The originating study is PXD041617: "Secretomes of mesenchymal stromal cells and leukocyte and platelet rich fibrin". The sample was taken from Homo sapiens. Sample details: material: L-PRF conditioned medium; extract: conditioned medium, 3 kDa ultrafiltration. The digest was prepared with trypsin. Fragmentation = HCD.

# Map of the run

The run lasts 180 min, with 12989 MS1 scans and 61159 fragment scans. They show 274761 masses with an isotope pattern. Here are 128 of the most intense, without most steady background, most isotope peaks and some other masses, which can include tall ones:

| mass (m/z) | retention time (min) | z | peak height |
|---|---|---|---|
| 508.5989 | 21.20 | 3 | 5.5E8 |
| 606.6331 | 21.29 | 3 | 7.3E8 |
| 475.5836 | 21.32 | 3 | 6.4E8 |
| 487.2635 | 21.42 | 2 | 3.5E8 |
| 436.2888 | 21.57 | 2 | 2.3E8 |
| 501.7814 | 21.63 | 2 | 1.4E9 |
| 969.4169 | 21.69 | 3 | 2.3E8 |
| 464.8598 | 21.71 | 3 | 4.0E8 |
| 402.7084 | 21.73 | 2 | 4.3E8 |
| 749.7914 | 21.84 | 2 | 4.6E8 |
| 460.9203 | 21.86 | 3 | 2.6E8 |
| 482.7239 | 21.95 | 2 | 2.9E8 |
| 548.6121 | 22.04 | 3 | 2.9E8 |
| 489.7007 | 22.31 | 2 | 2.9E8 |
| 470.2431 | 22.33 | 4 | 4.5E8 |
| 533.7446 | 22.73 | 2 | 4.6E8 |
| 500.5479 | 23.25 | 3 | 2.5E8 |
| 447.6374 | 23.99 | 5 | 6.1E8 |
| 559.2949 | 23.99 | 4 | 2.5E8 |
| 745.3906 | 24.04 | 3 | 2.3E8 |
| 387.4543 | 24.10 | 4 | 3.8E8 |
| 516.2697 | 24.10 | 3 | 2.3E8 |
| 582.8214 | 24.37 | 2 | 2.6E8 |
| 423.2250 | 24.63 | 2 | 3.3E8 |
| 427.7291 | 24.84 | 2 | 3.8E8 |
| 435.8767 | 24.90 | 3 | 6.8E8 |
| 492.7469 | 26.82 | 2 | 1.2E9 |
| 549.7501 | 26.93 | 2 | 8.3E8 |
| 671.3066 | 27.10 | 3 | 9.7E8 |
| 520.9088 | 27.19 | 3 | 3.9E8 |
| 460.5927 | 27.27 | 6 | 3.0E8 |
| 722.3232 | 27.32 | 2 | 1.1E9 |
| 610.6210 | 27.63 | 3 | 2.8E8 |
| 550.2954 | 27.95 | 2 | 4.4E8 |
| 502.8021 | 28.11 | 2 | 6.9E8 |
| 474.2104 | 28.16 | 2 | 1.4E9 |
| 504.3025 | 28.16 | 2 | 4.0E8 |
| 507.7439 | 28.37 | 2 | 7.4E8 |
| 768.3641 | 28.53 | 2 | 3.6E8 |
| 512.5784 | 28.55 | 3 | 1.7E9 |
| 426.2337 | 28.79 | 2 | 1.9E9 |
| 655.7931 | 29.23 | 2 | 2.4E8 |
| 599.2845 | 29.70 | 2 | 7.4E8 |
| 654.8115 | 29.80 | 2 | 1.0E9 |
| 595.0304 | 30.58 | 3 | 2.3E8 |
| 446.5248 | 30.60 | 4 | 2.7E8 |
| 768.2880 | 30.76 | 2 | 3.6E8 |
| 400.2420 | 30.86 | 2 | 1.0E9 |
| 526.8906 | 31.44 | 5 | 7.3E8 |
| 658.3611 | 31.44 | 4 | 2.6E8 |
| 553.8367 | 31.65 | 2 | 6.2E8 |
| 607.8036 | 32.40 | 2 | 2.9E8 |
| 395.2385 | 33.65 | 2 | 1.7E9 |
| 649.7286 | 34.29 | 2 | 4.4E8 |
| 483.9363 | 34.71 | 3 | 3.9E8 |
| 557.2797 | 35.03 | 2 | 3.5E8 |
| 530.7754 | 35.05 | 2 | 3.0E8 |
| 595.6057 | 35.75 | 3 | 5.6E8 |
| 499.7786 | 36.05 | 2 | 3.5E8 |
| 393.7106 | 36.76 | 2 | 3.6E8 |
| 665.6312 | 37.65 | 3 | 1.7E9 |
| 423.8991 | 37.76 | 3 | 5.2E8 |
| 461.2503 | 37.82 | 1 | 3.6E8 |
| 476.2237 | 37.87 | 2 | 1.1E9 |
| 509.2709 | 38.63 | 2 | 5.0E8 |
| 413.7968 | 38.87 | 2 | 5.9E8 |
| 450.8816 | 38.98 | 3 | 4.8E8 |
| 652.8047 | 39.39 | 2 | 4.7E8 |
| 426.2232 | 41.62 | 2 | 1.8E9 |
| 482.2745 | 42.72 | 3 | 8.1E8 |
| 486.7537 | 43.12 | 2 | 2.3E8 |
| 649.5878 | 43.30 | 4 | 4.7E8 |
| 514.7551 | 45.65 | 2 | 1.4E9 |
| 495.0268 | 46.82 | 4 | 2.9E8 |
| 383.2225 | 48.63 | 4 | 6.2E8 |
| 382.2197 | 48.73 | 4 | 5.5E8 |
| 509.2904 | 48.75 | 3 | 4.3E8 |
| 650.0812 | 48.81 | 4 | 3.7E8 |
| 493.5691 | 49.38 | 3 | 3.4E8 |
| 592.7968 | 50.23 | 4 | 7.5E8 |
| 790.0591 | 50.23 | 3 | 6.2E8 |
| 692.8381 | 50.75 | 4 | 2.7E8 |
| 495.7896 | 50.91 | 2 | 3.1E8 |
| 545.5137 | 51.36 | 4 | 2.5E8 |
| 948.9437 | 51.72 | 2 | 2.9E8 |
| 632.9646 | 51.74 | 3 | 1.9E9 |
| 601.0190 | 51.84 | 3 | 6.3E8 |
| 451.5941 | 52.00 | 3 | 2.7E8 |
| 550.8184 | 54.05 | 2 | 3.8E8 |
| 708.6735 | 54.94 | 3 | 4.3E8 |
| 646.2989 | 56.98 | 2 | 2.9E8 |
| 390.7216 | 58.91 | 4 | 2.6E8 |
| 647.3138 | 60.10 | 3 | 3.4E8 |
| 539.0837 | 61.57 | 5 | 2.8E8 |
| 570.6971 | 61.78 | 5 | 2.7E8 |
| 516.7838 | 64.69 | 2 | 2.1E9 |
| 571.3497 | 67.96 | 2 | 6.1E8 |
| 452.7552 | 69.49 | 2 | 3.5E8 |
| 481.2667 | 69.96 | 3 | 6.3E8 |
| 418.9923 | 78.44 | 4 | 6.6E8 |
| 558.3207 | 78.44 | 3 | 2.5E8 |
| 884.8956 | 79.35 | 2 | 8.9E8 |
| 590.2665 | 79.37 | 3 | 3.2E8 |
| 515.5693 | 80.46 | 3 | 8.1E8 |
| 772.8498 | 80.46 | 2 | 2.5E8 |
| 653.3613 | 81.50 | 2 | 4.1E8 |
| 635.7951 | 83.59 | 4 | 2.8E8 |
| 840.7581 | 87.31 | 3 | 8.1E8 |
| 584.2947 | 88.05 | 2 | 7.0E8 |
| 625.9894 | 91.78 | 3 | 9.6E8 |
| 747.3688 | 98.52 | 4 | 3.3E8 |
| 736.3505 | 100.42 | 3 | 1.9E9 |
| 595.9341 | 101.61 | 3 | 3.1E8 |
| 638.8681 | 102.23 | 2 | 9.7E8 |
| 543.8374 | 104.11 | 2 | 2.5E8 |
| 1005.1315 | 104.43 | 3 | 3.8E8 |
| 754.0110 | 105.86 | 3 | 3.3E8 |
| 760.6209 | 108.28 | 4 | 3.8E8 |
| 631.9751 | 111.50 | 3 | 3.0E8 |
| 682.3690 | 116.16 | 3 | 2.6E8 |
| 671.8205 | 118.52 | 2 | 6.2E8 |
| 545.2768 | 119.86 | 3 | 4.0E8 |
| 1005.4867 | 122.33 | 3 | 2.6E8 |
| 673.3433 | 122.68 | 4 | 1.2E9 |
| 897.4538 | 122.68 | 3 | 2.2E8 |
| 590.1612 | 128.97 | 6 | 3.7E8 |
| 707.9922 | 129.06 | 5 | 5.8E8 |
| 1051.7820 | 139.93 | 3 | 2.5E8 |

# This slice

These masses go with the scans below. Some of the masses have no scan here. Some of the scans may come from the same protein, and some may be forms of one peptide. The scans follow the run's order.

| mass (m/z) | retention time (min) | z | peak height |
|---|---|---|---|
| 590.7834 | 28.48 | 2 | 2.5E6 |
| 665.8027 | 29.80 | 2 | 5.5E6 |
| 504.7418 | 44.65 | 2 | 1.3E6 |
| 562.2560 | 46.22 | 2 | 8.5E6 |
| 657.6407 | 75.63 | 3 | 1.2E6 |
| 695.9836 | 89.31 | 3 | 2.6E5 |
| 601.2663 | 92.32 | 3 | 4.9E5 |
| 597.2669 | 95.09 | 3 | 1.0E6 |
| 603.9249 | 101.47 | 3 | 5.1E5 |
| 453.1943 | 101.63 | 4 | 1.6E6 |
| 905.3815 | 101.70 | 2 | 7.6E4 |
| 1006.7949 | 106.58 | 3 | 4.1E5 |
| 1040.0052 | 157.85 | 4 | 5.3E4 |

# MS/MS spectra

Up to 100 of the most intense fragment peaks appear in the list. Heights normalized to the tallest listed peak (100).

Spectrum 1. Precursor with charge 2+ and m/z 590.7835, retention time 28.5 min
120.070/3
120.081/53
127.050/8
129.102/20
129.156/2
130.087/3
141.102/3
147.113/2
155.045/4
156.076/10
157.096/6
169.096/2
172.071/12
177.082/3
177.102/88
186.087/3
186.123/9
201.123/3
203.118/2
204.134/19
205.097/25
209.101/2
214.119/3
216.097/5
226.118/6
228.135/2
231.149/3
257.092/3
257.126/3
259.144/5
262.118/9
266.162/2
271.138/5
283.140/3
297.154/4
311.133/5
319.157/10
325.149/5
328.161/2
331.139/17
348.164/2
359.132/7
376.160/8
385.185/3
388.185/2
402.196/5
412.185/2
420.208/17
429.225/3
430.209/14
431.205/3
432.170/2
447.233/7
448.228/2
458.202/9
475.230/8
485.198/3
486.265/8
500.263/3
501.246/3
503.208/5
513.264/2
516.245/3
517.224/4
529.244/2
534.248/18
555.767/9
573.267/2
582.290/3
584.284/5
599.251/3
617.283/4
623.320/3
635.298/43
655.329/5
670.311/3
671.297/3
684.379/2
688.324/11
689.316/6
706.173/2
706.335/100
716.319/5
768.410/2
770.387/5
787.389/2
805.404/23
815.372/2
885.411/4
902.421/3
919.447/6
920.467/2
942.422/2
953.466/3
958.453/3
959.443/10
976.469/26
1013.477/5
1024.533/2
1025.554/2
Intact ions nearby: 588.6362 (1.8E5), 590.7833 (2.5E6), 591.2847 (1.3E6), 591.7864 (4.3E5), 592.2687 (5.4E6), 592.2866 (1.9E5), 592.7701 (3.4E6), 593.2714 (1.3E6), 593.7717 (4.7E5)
Explained peaks:
y7 706.335
a2 177.102
immonium F 120.081
y6 635.298
y10 976.469
b2 205.097
y8 805.404
y1-H2O 129.102
y2 204.134
y5 534.248
y4 420.208
int(GN) 172.071
y7-H2O 688.324
y10-NH3 959.443
y3 319.157
b5-NH3 458.202
y2-H2O 186.123
b3 262.118
b5 475.230
b4 376.160
a5 447.233
b4-NH3 359.132
y9 919.447
int(TN) 216.097
y4-H2O 402.196
int(GNV) 271.138
y5-NH3 517.224
y6-H2O 617.283
y5-H2O 516.245
int(NV) 214.119
y1-NH3 130.087
y10-H2O 958.453
y9-NH3 902.421
y1 147.113
int(ATNT) 388.185
y8-H2O 787.389
b6-NH3 529.244
a4 348.164
int(TNTD) 432.170
Interpretation: GFGNVATNTDGK
Probability: 99%

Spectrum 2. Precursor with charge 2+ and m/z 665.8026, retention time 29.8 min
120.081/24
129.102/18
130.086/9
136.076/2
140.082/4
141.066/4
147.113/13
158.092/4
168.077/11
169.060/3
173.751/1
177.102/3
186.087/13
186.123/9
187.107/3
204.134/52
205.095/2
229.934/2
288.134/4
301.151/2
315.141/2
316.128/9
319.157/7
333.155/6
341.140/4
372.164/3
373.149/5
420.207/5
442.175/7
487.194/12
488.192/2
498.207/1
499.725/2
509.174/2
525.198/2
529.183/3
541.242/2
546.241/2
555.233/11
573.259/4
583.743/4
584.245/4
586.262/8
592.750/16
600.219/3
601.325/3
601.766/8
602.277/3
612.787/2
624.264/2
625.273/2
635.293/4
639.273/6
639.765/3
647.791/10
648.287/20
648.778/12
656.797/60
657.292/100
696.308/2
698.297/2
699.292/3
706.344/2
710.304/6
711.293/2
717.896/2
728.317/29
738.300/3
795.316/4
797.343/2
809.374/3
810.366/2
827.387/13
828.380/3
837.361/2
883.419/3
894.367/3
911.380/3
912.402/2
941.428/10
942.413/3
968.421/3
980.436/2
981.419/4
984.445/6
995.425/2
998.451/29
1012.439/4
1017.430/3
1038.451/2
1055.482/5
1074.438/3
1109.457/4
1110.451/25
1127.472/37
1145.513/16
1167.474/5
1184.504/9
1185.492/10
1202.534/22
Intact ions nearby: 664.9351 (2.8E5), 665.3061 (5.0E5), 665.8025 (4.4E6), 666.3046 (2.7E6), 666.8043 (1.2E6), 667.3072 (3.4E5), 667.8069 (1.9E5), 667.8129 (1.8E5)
Explained peaks: -
Interpretation: not identified

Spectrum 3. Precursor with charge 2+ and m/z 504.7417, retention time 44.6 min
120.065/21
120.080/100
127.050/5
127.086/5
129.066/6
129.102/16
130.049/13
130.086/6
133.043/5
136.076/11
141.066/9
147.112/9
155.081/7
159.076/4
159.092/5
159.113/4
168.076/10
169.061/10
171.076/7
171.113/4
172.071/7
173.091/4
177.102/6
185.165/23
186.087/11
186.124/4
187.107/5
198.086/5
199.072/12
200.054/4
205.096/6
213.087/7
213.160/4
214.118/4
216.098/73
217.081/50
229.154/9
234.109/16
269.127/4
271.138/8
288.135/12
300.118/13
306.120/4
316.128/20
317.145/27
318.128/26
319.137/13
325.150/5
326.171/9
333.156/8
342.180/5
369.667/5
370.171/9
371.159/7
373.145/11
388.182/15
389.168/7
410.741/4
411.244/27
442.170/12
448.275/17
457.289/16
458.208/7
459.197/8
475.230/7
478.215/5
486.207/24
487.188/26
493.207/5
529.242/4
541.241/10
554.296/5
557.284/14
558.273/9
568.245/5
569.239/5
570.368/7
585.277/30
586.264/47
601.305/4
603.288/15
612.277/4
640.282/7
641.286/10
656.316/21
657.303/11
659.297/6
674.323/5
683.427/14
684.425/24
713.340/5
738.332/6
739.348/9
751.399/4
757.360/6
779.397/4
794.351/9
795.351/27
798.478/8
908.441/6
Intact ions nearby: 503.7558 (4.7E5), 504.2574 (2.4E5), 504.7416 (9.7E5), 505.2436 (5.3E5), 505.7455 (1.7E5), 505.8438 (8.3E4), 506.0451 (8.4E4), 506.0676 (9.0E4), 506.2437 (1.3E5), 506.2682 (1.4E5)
Explained peaks:
immonium F 120.080
y2-H2O 216.098
y2-NH3 217.081
b6-NH3 586.264
b6-H2O 585.277
y3-H2O 317.145
b5-NH3 487.188
y3-NH3 318.128
b5-H2O 486.207
b7-H2O 656.316
y1 120.065
b3-NH3 316.128
y2 234.109
b6 603.288
y4-H2O 388.182
int(FGN) 319.137
b7-NH3 657.303
b2 186.087
b4-NH3 373.145
b2-NH3 169.061
b2-H2O 168.076
int(GNV) 271.138
b3 333.156
y4-NH3 389.168
int(GN) 172.071
int(AT-H2O) 155.081
int(GF-CO) 177.102
b8-H2O 757.360
int(GF) 205.096
y7-NH3 659.297
b7 674.323
int(VA) 171.113
int(AT) 173.091
int(NV-CO) 186.124
int(NV) 214.118
Interpretation: QGFGNVATNT
Probability: 99%

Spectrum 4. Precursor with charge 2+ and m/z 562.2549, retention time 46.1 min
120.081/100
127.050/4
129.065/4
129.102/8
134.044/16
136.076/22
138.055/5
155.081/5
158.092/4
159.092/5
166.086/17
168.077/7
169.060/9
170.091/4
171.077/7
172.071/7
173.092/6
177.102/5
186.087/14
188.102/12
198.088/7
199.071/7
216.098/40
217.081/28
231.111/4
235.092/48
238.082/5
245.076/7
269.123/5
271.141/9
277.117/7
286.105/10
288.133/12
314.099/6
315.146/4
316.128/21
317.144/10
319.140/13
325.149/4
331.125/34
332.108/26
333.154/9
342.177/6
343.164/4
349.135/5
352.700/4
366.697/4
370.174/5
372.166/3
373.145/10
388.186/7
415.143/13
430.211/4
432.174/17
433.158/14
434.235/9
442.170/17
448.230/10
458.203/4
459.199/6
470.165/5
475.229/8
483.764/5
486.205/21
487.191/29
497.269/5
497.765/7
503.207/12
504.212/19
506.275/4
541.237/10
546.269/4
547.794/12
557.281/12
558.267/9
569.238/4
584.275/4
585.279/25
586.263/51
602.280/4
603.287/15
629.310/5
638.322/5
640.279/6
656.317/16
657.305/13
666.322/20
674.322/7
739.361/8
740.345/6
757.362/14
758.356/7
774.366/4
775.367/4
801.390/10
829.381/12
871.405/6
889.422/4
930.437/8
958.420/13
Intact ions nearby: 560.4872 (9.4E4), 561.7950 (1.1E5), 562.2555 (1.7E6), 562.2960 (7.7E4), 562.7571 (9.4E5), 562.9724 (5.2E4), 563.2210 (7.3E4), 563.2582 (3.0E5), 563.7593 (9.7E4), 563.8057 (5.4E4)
Relative to scan 3, this peptide measures about 115.03 Da heavier. Recurring here: scan 3's b2, b3, b6 and b7. Moved by the same mass: scan 3's y1 to 235.092 (y2 here), y2 to 349.135 (y3 here).
Explained peaks:
immonium F 120.081
b6-NH3 586.263
y2 235.092
int(TN) 216.098
y3-H2O 331.125
b5-NH3 487.191
y2-H2O 217.081
y3-NH3 332.108
b6-H2O 585.279
b3-NH3 316.128
b5-H2O 486.205
b5 504.212
y4-H2O 432.174
b7-H2O 656.317
y1 134.044
b6 603.287
y4-NH3 433.158
b2 186.087
b8-H2O 757.362
b7-NH3 657.305
int(FGN) 319.140
int(TN-CO) 188.102
y5-H2O 503.207
b4-NH3 373.145
int(TNT) 317.144
int(GNV) 271.141
b3 333.154
b2-NH3 169.060
int(GN) 172.071
int(TN-H2O) 198.088
b2-H2O 168.077
b8-NH3 758.356
b7 674.322
b9-H2O 871.405
int(GNVA) 342.177
int(AT) 173.092
int(AT-H2O) 155.081
y3 349.135
b8 775.367
a2 158.092
y6-H2O 602.280
b9 889.422
b3-H2O 315.146
b4-H2O 372.166
Interpretation: QGFGNVATNTD
Probability: 99%

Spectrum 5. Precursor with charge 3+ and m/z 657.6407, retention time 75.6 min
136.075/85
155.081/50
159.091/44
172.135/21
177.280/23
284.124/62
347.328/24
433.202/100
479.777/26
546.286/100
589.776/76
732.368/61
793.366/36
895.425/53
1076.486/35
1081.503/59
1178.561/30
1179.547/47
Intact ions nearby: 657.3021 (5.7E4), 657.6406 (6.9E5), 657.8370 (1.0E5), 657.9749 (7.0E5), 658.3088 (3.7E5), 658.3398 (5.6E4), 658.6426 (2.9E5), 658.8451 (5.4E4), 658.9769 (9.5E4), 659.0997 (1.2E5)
Explained peaks:
y4 433.202
y5 546.286
immonium Y 136.075
y10²⁺ 589.776
int(PGE) 284.124
y6 732.368
y9 1081.503
y7 895.425
int(PG) 155.081
immonium W 159.091
b7 793.366
b10 1076.486
y10 1178.561
Interpretation: GKNYC[Carbamidomethyl]GLPGEYWLGNDK
Probability: 90%

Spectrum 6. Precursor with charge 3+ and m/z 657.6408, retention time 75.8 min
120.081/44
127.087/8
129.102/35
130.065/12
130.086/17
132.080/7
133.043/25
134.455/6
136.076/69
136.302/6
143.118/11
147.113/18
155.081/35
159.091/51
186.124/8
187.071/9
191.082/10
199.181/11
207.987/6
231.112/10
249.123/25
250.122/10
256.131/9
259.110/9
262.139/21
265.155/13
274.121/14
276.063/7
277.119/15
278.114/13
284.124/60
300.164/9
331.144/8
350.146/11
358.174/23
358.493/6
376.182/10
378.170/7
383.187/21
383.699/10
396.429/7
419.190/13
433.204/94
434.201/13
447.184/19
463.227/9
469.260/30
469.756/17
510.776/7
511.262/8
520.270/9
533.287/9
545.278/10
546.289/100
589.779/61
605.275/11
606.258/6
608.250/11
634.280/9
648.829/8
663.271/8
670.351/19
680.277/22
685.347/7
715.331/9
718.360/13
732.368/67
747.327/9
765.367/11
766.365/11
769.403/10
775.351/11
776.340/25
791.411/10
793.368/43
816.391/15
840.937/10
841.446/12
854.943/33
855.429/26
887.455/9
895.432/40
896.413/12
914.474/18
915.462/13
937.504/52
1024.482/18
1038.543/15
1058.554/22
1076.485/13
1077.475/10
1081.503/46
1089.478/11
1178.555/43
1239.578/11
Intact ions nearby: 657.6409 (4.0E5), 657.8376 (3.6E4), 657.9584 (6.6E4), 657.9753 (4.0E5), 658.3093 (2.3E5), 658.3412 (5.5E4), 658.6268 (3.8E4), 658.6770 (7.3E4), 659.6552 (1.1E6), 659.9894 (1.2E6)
The same precursor as scan 5 and at about the same time. Shared peaks include scan 5's b10, y4, y5, y6, y7, y9, y10 and y10²⁺.
Explained peaks:
y5 546.289
y4 433.204
immonium Y 136.076
y6 732.368
y10²⁺ 589.779
int(PGE) 284.124
immonium W 159.091
y9 1081.503
b7 793.368
y10 1178.555
y7 895.432
y1-H2O 129.102
int(PG) 155.081
immonium C(cam) 133.043
b7-NH3 776.340
y3-H2O 358.174
b6 680.277
y2 262.139
int(PGEY) 447.184
y1 147.113
y8 1024.482
y1-NH3 130.086
b10 1076.485
int(NY) 278.114
a7 765.367
b7-H2O 775.351
y3 376.182
b3 300.164
int(GE) 187.071
b4 463.227
int(C[Carbamidomethyl]GL) 331.144
int(PG-CO) 127.087
b2 186.124
Interpretation: GKNYC[Carbamidomethyl]GLPGEYWLGNDK
Probability: 99%

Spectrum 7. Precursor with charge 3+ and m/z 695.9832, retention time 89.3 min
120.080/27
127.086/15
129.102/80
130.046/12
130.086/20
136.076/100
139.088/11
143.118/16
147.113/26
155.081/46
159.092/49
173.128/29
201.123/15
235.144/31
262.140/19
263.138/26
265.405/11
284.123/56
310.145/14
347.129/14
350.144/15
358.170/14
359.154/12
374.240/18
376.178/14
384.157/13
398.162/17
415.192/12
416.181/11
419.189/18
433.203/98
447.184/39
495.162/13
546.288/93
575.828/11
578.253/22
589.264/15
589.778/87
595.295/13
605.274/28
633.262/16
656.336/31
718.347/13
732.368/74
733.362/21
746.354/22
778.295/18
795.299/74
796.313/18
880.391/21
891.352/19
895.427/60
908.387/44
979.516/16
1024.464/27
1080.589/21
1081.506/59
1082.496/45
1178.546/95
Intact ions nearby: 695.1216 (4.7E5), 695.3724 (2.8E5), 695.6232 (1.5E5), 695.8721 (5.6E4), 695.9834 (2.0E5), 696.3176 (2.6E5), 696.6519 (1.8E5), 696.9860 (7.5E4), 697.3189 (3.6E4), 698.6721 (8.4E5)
Relative to scan 6, this peptide measures about 115.03 Da heavier. The peaks in common include that scan's y4, y5, y6, y7, y8, y9, y10 and y10²⁺. Moved by the same mass: that scan's b3 to 415.192 (b4 here), b4 to 578.253 (b5 here), b6 to 795.299 (b7 here), b7 to 908.387 (b8 here).
Explained peaks:
immonium Y 136.076
y4 433.203
y10 1178.546
y5 546.288
y10²⁺ 589.778
y1-H2O 129.102
y6 732.368
b7 795.299
y7 895.427
y9 1081.506
b3-NH3 284.123
immonium W 159.092
int(PG) 155.081
b8 908.387
int(PGEY) 447.184
y8 1024.464
y1 147.113
b5 578.253
int(PGEYWL) 746.354
a8 880.391
y1-NH3 130.086
y2 262.140
b8-NH3 891.352
b7-NH3 778.295
b7²⁺ 398.162
int(PGEYW) 633.262
int(PG-CO) 127.086
y3-H2O 358.170
y3 376.178
int(NYC[Carbamidomethyl]G) 495.162
y3-NH3 359.154
b4 415.192
y4-NH3 416.181
Interpretation: DGKNYC[Carbamidomethyl]GLPGEYWLGNDK
Probability: 99%

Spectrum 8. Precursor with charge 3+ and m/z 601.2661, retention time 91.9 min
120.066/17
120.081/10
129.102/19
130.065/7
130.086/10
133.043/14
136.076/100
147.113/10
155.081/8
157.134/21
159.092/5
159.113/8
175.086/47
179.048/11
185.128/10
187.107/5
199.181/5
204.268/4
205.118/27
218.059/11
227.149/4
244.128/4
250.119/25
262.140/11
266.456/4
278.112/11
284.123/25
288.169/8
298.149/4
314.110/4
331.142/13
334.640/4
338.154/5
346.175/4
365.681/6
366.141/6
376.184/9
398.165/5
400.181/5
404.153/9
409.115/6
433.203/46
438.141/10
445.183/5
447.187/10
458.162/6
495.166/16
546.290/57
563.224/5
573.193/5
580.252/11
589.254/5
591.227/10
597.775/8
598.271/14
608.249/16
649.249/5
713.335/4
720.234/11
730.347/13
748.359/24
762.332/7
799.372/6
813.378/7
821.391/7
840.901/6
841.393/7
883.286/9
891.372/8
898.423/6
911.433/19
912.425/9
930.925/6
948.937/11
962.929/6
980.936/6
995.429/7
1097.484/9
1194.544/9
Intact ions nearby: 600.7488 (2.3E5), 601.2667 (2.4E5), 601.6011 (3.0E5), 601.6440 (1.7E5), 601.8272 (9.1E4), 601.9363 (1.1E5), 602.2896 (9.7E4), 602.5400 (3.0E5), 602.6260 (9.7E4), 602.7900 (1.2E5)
Relative to scan 6, this peptide measures about 169.12 Da lighter. Shared peaks include that scan's y1, y2, y3, y4 and y5.
Explained peaks:
immonium Y 136.076
y5 546.290
y4 433.203
int(PGE) 284.123
a2 250.119
y6 748.359
y7 911.433
y1-H2O 129.102
b4 495.166
b5 608.249
immonium C(cam) 133.043
y6-H2O 730.347
int(C[Carbamidomethyl]GL) 331.142
int(C[Carbamidomethyl]G) 218.059
y2 262.140
b2 278.112
a5 580.252
b5-NH3 591.227
y1 147.113
b3 438.141
y1-NH3 130.086
int(PGEY) 447.187
y3 376.184
y10 1194.544
y9 1097.484
int(PG) 155.081
b8 891.372
y10²⁺ 597.775
b7 762.332
y6-H2O²⁺ 365.681
y10-NH3²⁺ 589.254
immonium W 159.092
int(LGND) 400.181
y2-H2O 244.128
Interpretation: NYC[Carbamidomethyl]GLPGEYW[Oxidation]LGNDK
Probability: 90%

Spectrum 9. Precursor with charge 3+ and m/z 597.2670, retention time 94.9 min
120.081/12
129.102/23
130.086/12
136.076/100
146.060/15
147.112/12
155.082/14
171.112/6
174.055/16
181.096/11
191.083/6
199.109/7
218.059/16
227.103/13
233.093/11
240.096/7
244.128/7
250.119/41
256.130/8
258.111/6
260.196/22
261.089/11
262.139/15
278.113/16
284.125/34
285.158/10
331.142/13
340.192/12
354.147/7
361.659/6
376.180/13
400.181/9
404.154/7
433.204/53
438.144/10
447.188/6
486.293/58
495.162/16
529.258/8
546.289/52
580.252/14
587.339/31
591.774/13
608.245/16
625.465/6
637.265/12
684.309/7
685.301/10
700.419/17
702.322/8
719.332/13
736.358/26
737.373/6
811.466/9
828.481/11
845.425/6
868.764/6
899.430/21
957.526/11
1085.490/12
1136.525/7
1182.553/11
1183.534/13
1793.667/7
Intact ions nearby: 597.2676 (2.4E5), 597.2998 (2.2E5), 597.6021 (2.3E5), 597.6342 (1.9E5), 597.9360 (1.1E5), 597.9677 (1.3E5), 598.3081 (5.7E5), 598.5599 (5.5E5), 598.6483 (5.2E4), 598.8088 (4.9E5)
Against scan 8, the neutral mass is about 12.00 Da lighter. Recurring here: that scan's b3, b4, b5, y1, y2, y3, y4 and y5. Shifted by that mass, divided by the ion's charge: scan 8's y6 to 736.358, y7 to 899.430, y9 to 1085.490, y10 to 1182.553, y10²⁺ to 591.774.
Explained peaks:
immonium Y 136.076
y4 433.204
y5 546.289
a2 250.119
int(PGE) 284.125
y6 736.358
y1-H2O 129.102
y7 899.430
b5 608.245
b4 495.162
b2 278.113
int(C[Carbamidomethyl]G) 218.059
y2 262.139
int(PG) 155.082
a5 580.252
int(C[Carbamidomethyl]GL) 331.142
y6-NH3 719.332
y3 376.180
y10²⁺ 591.774
y1-NH3 130.086
y1 147.112
y9 1085.490
int(PGEYW[Trp->Kynurenin]) 637.265
b2-NH3 261.089
y10 1182.553
int(LGN) 285.158
b3 438.144
int(LGND) 400.181
y5-NH3 529.258
y2-H2O 244.128
int(YW[Trp->Kynurenin]) 354.147
int(GL) 171.112
int(PGEY) 447.188
Interpretation: NYC[Carbamidomethyl]GLPGEYW[Trp->Kynurenin]LGNDK
Probability: 90%

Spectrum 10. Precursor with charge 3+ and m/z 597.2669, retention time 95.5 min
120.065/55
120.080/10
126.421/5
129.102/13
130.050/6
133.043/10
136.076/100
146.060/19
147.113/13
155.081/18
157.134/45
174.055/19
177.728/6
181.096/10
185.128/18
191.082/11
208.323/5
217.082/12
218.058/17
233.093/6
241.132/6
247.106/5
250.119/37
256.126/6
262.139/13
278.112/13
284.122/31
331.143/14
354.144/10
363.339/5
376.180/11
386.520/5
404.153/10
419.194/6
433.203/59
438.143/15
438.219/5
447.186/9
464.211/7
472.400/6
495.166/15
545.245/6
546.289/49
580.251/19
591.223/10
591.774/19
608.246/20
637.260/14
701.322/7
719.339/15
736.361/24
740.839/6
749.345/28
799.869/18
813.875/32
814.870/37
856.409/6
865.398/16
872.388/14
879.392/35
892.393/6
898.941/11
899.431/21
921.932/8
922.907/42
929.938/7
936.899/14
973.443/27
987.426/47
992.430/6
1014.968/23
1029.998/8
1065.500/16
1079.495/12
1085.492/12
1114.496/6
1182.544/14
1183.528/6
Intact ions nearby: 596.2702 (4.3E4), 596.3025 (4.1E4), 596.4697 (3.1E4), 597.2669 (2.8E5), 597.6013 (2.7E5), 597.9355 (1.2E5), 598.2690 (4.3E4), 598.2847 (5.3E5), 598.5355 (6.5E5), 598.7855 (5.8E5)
The same precursor as scan 9. The peaks in common include scan 9's y3, y4, y5, y6, y7, y9, y10 and y10²⁺.
Explained peaks:
immonium Y 136.076
y4 433.203
y5 546.289
a2 250.119
int(PGE) 284.122
y6 736.361
y7 899.431
b5 608.246
y10²⁺ 591.774
a5 580.251
b4 495.166
y6-NH3 719.339
b3 438.143
int(PGEYW[Trp->Kynurenin]) 637.260
int(C[Carbamidomethyl]GL) 331.143
y10 1182.544
y2 262.139
y1 147.113
b2 278.112
y1-H2O 129.102
y9 1085.492
y3 376.180
immonium C(cam) 133.043
b5-NH3 591.223
int(PGEY) 447.186
Interpretation: NYC[Carbamidomethyl]GLPGEYW[Trp->Kynurenin]LGNDK
Probability: 90%

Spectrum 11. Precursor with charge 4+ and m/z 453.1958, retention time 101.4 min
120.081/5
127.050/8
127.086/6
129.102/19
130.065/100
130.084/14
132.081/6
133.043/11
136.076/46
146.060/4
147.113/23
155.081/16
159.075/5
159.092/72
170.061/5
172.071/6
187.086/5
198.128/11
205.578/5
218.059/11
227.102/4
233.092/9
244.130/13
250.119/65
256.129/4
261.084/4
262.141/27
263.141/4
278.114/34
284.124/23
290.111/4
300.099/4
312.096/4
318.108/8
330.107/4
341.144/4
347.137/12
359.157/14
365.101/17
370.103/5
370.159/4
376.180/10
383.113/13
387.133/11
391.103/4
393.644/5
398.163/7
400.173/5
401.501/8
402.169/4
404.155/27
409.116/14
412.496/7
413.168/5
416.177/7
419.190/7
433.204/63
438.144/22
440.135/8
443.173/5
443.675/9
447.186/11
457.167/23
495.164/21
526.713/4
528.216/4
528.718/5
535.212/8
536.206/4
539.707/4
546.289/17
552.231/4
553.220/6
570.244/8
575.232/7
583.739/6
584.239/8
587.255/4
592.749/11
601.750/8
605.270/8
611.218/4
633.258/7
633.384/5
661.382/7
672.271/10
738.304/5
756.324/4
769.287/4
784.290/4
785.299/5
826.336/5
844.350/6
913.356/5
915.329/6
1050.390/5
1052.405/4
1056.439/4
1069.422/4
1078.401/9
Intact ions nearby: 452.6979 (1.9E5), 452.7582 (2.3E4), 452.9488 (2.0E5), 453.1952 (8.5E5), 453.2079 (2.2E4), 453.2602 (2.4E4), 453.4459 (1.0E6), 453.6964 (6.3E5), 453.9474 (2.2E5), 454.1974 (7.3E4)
Compared with scan 8, this peptide measures about 7.98 Da heavier. Recurring here: scan 8's b2, b3, b4, y1, y2, y3, y4 and y5. Moved by the same mass, divided by the ion's charge: that scan's y10²⁺ to 601.750.
Explained peaks:
immonium W 159.092
a2 250.119
y4 433.204
immonium Y 136.076
b2 278.114
y2 262.141
y1 147.113
b3 438.144
b4 495.164
y1-H2O 129.102
y5 546.289
int(PG) 155.081
y3-NH3 359.157
y1-NH3 130.084
y2-H2O 244.130
y10-H2O²⁺ 592.749
immonium C(cam) 133.043
int(C[Carbamidomethyl]G) 218.059
y3 376.180
b9 1078.401
y10²⁺ 601.750
y4-NH3 416.177
b8 915.329
int(PG-CO) 127.086
y9²⁺ 553.220
int(GN) 172.071
a9 1050.390
b2-NH3 261.084
Interpretation: NYC[Carbamidomethyl]GLPGEYWLGNDK, carrying an aluminium ion in place of three protons (+23.958 Da) at an undetermined site
Probability: 90%

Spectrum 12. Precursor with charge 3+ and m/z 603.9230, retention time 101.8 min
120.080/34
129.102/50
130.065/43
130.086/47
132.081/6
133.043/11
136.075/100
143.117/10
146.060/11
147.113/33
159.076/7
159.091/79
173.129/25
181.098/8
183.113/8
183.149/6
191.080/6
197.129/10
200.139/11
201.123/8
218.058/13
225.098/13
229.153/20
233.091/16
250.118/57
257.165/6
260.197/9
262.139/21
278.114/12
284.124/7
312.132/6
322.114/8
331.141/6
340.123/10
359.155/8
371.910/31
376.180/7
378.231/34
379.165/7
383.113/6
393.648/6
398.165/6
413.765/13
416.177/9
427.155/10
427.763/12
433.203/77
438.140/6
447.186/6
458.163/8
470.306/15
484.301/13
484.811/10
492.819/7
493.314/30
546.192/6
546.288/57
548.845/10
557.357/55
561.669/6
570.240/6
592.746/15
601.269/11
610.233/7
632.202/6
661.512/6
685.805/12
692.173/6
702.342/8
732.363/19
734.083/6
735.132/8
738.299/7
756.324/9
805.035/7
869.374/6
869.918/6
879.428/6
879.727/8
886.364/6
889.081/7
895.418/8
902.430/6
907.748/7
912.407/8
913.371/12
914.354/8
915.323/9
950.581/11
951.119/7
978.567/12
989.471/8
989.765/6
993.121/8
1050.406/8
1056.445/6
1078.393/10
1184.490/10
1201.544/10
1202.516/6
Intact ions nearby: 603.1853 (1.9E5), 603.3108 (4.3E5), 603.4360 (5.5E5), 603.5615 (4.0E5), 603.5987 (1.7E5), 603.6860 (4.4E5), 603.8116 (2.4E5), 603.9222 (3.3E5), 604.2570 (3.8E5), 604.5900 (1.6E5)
The same neutral mass as scan 11, at another charge and at about the same time. The peaks in common include that scan's b3, b8, b9, y1, y2, y3, y4 and y5.
Explained peaks:
immonium Y 136.075
immonium W 159.091
y4 433.203
a2 250.118
y5 546.288
y1-H2O 129.102
y1-NH3 130.086
y1 147.113
y2 262.139
y6 732.363
y10-H2O²⁺ 592.746
b2 278.114
immonium C(cam) 133.043
y10-H2O 1184.490
b9 1078.393
y4-NH3 416.177
b8 915.323
y3-NH3 359.155
y7 895.418
y3 376.180
int(C[Carbamidomethyl]GL) 331.141
y10 1202.516
b3 438.140
Interpretation: NYC[Carbamidomethyl]GLPGEYWLGNDK and an aluminium ion in place of three protons (+23.958 Da), position not fixed by the fragments
Probability: 90%

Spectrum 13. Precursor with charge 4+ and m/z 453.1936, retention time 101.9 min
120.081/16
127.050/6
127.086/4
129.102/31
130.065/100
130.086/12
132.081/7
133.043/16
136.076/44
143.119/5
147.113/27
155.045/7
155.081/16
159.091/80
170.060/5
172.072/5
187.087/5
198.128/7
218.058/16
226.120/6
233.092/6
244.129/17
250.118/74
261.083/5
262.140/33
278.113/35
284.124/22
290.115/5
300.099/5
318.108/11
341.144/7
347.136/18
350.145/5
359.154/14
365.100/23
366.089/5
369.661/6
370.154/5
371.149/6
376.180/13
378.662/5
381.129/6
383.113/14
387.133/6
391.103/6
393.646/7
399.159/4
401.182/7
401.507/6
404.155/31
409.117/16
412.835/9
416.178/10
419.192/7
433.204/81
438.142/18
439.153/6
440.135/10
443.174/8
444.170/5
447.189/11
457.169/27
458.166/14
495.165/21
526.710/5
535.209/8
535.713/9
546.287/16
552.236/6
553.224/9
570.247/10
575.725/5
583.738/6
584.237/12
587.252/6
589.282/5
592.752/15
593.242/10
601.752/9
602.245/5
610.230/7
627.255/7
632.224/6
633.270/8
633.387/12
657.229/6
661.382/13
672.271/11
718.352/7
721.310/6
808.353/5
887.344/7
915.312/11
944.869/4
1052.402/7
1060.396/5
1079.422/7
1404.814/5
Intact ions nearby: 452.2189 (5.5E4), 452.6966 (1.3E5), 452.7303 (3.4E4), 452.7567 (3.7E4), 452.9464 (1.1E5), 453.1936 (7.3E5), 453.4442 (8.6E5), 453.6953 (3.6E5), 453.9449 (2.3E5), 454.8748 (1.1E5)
The same neutral mass as scan 12, in a different charge state and at about the same time. The peaks in common include that scan's b2, b3, b8, y1, y2, y3, y4 and y5.
Explained peaks:
y4 433.204
immonium W 159.091
a2 250.118
immonium Y 136.076
b2 278.113
y2 262.140
y1-H2O 129.102
y1 147.113
b4 495.165
b3 438.142
y2-H2O 244.129
y5 546.287
immonium C(cam) 133.043
int(C[Carbamidomethyl]G) 218.058
int(PG) 155.081
y10-H2O²⁺ 592.752
y3-NH3 359.154
y3 376.180
y1-NH3 130.086
b8 915.312
y4-NH3 416.178
y10-NH3²⁺ 593.242
y10²⁺ 601.752
y9²⁺ 553.224
b9-H2O 1060.396
int(GN) 172.072
b2-NH3 261.083
int(PG-CO) 127.086
Interpretation: NYC[Carbamidomethyl]GLPGEYWLGNDK + an aluminium ion in place of three protons (+23.958 Da) (site open)
Probability: 90%

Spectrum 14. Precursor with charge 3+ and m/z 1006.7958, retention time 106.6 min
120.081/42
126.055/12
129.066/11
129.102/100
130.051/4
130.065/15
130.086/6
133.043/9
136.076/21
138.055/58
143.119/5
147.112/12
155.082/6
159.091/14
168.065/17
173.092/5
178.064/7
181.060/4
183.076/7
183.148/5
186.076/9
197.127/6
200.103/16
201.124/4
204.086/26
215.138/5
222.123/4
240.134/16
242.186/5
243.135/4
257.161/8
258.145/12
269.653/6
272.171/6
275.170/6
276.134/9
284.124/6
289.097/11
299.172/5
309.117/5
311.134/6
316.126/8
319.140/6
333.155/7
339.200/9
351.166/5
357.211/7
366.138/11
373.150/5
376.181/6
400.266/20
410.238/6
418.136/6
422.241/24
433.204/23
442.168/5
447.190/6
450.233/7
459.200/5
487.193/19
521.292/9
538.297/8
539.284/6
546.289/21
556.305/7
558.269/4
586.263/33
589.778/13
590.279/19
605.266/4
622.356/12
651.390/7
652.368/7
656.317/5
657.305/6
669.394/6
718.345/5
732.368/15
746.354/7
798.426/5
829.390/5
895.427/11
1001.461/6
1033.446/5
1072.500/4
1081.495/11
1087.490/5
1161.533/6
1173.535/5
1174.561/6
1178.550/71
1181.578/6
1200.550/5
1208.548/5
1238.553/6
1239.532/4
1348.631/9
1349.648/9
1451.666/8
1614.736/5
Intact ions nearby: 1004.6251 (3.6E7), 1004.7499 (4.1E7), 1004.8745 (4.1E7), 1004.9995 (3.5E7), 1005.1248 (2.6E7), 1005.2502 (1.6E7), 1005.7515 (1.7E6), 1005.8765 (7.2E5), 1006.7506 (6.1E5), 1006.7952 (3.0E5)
Compared with scan 7, this peptide measures about 932.44 Da heavier. Shared peaks include that scan's y3, y4, y5, y6, y7, y9, y10 and y10²⁺.
Explained peaks:
y1-H2O 129.102
y10 1178.550
immonium F 120.081
b6-NH3 586.263
y4 433.204
y5 546.289
immonium Y 136.076
b5-NH3 487.193
y10²⁺ iso1 590.279
y6 732.368
immonium W 159.091
y10²⁺ 589.778
y1 147.112
y7 895.427
y9 1081.495
y13 1451.666
b3-NH3 316.126
b3 333.155
int(PGEYWL) 746.354
y1-NH3 130.086
y10-NH3 1161.533
y3 376.181
b7-NH3 657.305
int(PGEY) 447.190
int(FGN) 319.140
int(PGE) 284.124
y14 1614.736
b4-NH3 373.150
b7-H2O 656.317
b11-H2O 1087.490
y22²⁺ 1208.548
Interpretation: QGFGNVATNTDGKNYCGLPGEYWLGNDK
Probability: 90%

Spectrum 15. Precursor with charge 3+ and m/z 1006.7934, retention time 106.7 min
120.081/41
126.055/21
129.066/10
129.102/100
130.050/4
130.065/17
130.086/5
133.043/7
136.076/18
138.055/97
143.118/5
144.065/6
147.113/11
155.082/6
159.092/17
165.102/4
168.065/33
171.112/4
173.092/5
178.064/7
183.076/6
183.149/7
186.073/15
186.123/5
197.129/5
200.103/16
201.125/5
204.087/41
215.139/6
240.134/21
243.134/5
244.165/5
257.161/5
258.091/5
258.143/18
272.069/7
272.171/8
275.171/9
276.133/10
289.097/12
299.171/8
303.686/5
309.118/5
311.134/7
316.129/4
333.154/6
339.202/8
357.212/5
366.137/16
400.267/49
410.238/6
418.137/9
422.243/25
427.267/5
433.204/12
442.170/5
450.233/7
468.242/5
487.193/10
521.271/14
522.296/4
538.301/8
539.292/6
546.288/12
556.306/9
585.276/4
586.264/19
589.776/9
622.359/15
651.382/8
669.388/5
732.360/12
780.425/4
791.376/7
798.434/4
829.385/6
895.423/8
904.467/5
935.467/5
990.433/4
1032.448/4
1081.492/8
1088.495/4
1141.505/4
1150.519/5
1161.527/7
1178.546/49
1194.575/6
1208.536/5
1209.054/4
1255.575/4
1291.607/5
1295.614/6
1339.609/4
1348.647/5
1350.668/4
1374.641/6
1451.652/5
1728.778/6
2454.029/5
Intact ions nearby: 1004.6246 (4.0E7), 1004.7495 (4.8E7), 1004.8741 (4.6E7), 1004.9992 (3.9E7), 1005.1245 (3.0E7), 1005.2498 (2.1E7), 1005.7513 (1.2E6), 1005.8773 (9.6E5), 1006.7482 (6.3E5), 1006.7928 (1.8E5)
Same precursor as scan 14 and at about the same time. Shared peaks include that scan's y5, y6, y7, y9, y10, y10²⁺, y13 and y22²⁺.
Explained peaks:
y1-H2O 129.102
y10 1178.546
immonium F 120.081
b6-NH3 586.264
immonium Y 136.076
immonium W 159.092
y5 546.288
y6 732.360
y4 433.204
y1 147.113
b5-NH3 487.193
y10²⁺ 589.776
y7 895.423
y9 1081.492
y10-NH3 1161.527
b3 333.154
y15 1728.778
y1-NH3 130.086
y12 1348.647
y22²⁺ 1208.536
y13 1451.652
y11 1291.607
b3-NH3 316.129
b6-H2O 585.276
Interpretation: QGFGNVATNTDGKNYCGLPGEYWLGNDK
Probability: 90%

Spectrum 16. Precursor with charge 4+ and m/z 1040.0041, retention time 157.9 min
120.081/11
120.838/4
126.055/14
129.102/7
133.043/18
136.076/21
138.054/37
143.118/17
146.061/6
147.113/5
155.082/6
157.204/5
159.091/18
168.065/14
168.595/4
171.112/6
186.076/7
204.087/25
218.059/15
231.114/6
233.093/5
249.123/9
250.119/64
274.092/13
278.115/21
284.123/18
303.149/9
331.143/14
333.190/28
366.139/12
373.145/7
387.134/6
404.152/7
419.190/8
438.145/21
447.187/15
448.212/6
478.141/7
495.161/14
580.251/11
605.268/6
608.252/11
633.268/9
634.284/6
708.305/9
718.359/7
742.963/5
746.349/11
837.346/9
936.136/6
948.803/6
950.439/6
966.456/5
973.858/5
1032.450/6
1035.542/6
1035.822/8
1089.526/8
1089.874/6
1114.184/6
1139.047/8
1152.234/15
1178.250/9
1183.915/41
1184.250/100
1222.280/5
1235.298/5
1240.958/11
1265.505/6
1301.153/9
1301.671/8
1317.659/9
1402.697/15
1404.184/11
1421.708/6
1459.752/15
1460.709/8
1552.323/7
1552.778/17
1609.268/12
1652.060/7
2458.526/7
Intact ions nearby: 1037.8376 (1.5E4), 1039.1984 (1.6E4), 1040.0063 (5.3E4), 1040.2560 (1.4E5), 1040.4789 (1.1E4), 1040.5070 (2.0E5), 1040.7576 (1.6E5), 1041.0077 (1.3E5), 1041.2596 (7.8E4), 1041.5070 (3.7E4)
Relative to scan 11, this peptide measures about 2347.23 Da heavier. Shared peaks include that scan's b2, b3, b4 and y1.
Explained peaks:
y30³⁺ iso1 1184.250
a2 250.119
y30³⁺ 1183.915
y2 333.190
b3 438.145
immonium Y 136.076
b2 278.115
immonium C(cam) 133.043
immonium W 159.091
int(PGE) 284.123
int(PGEY) 447.187
y24²⁺ 1402.697
int(C[Carbamidomethyl]GL) 331.143
b4 495.161
a5 580.251
b5 608.252
int(PGEYWL) 746.349
y5 708.305
int(PGEYW) 633.268
y6 837.346
y19²⁺ 1139.047
y27³⁺ 1089.526
b4-NH3 478.141
y1-H2O 129.102
y3 448.212
y7 950.439
y16-NH3²⁺ 966.456
y1 147.113
Interpretation: NYC[Carbamidomethyl]GLPGEYWLGNDKISQLTRMGPTELLIEMEDWK
Probability: 90%

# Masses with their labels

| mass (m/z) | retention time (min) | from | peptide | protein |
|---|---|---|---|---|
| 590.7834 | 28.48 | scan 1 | GFGNVATNTDGK | FGB |
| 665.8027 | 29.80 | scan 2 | unlabelled | - |
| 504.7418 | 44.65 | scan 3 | QGFGNVATNT | FGB |
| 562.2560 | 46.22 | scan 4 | QGFGNVATNTD | FGB |
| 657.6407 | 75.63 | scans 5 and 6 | GKNYC[Carbamidomethyl]GLPGEYWLGNDK | FGB |
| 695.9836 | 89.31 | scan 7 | DGKNYC[Carbamidomethyl]GLPGEYWLGNDK | FGB |
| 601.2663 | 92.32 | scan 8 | NYC[Carbamidomethyl]GLPGEYW[Oxidation]LGNDK | FGB |
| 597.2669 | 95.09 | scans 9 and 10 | NYC[Carbamidomethyl]GLPGEYW[Trp->Kynurenin]LGNDK | FGB |
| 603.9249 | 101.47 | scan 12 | NYC[Carbamidomethyl]GLPGEYWLGNDK with an aluminium ion in place of three protons (+23.958 Da); the site is not settled | FGB |
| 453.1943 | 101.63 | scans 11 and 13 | NYC[Carbamidomethyl]GLPGEYWLGNDK and an aluminium ion in place of three protons (+23.958 Da), position not fixed by the fragments | FGB |
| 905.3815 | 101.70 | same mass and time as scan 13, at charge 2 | NYC[Carbamidomethyl]GLPGEYWLGNDK with an aluminium ion in place of three protons (+23.958 Da); the site is not settled | FGB |
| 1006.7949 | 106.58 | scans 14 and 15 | QGFGNVATNTDGKNYCGLPGEYWLGNDK | FGB |
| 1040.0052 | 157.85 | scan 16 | NYC[Carbamidomethyl]GLPGEYWLGNDKISQLTRMGPTELLIEMEDWK | FGB |

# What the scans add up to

- Scans 1, 3, 4, 5, 6, 7, 8, 9, 10, 11, 12, 13, 14, 15 and 16: 8 peptides of Fibrinogen beta chain (FGB, P02675). These scans cover residues 301-348 of its 491 residues.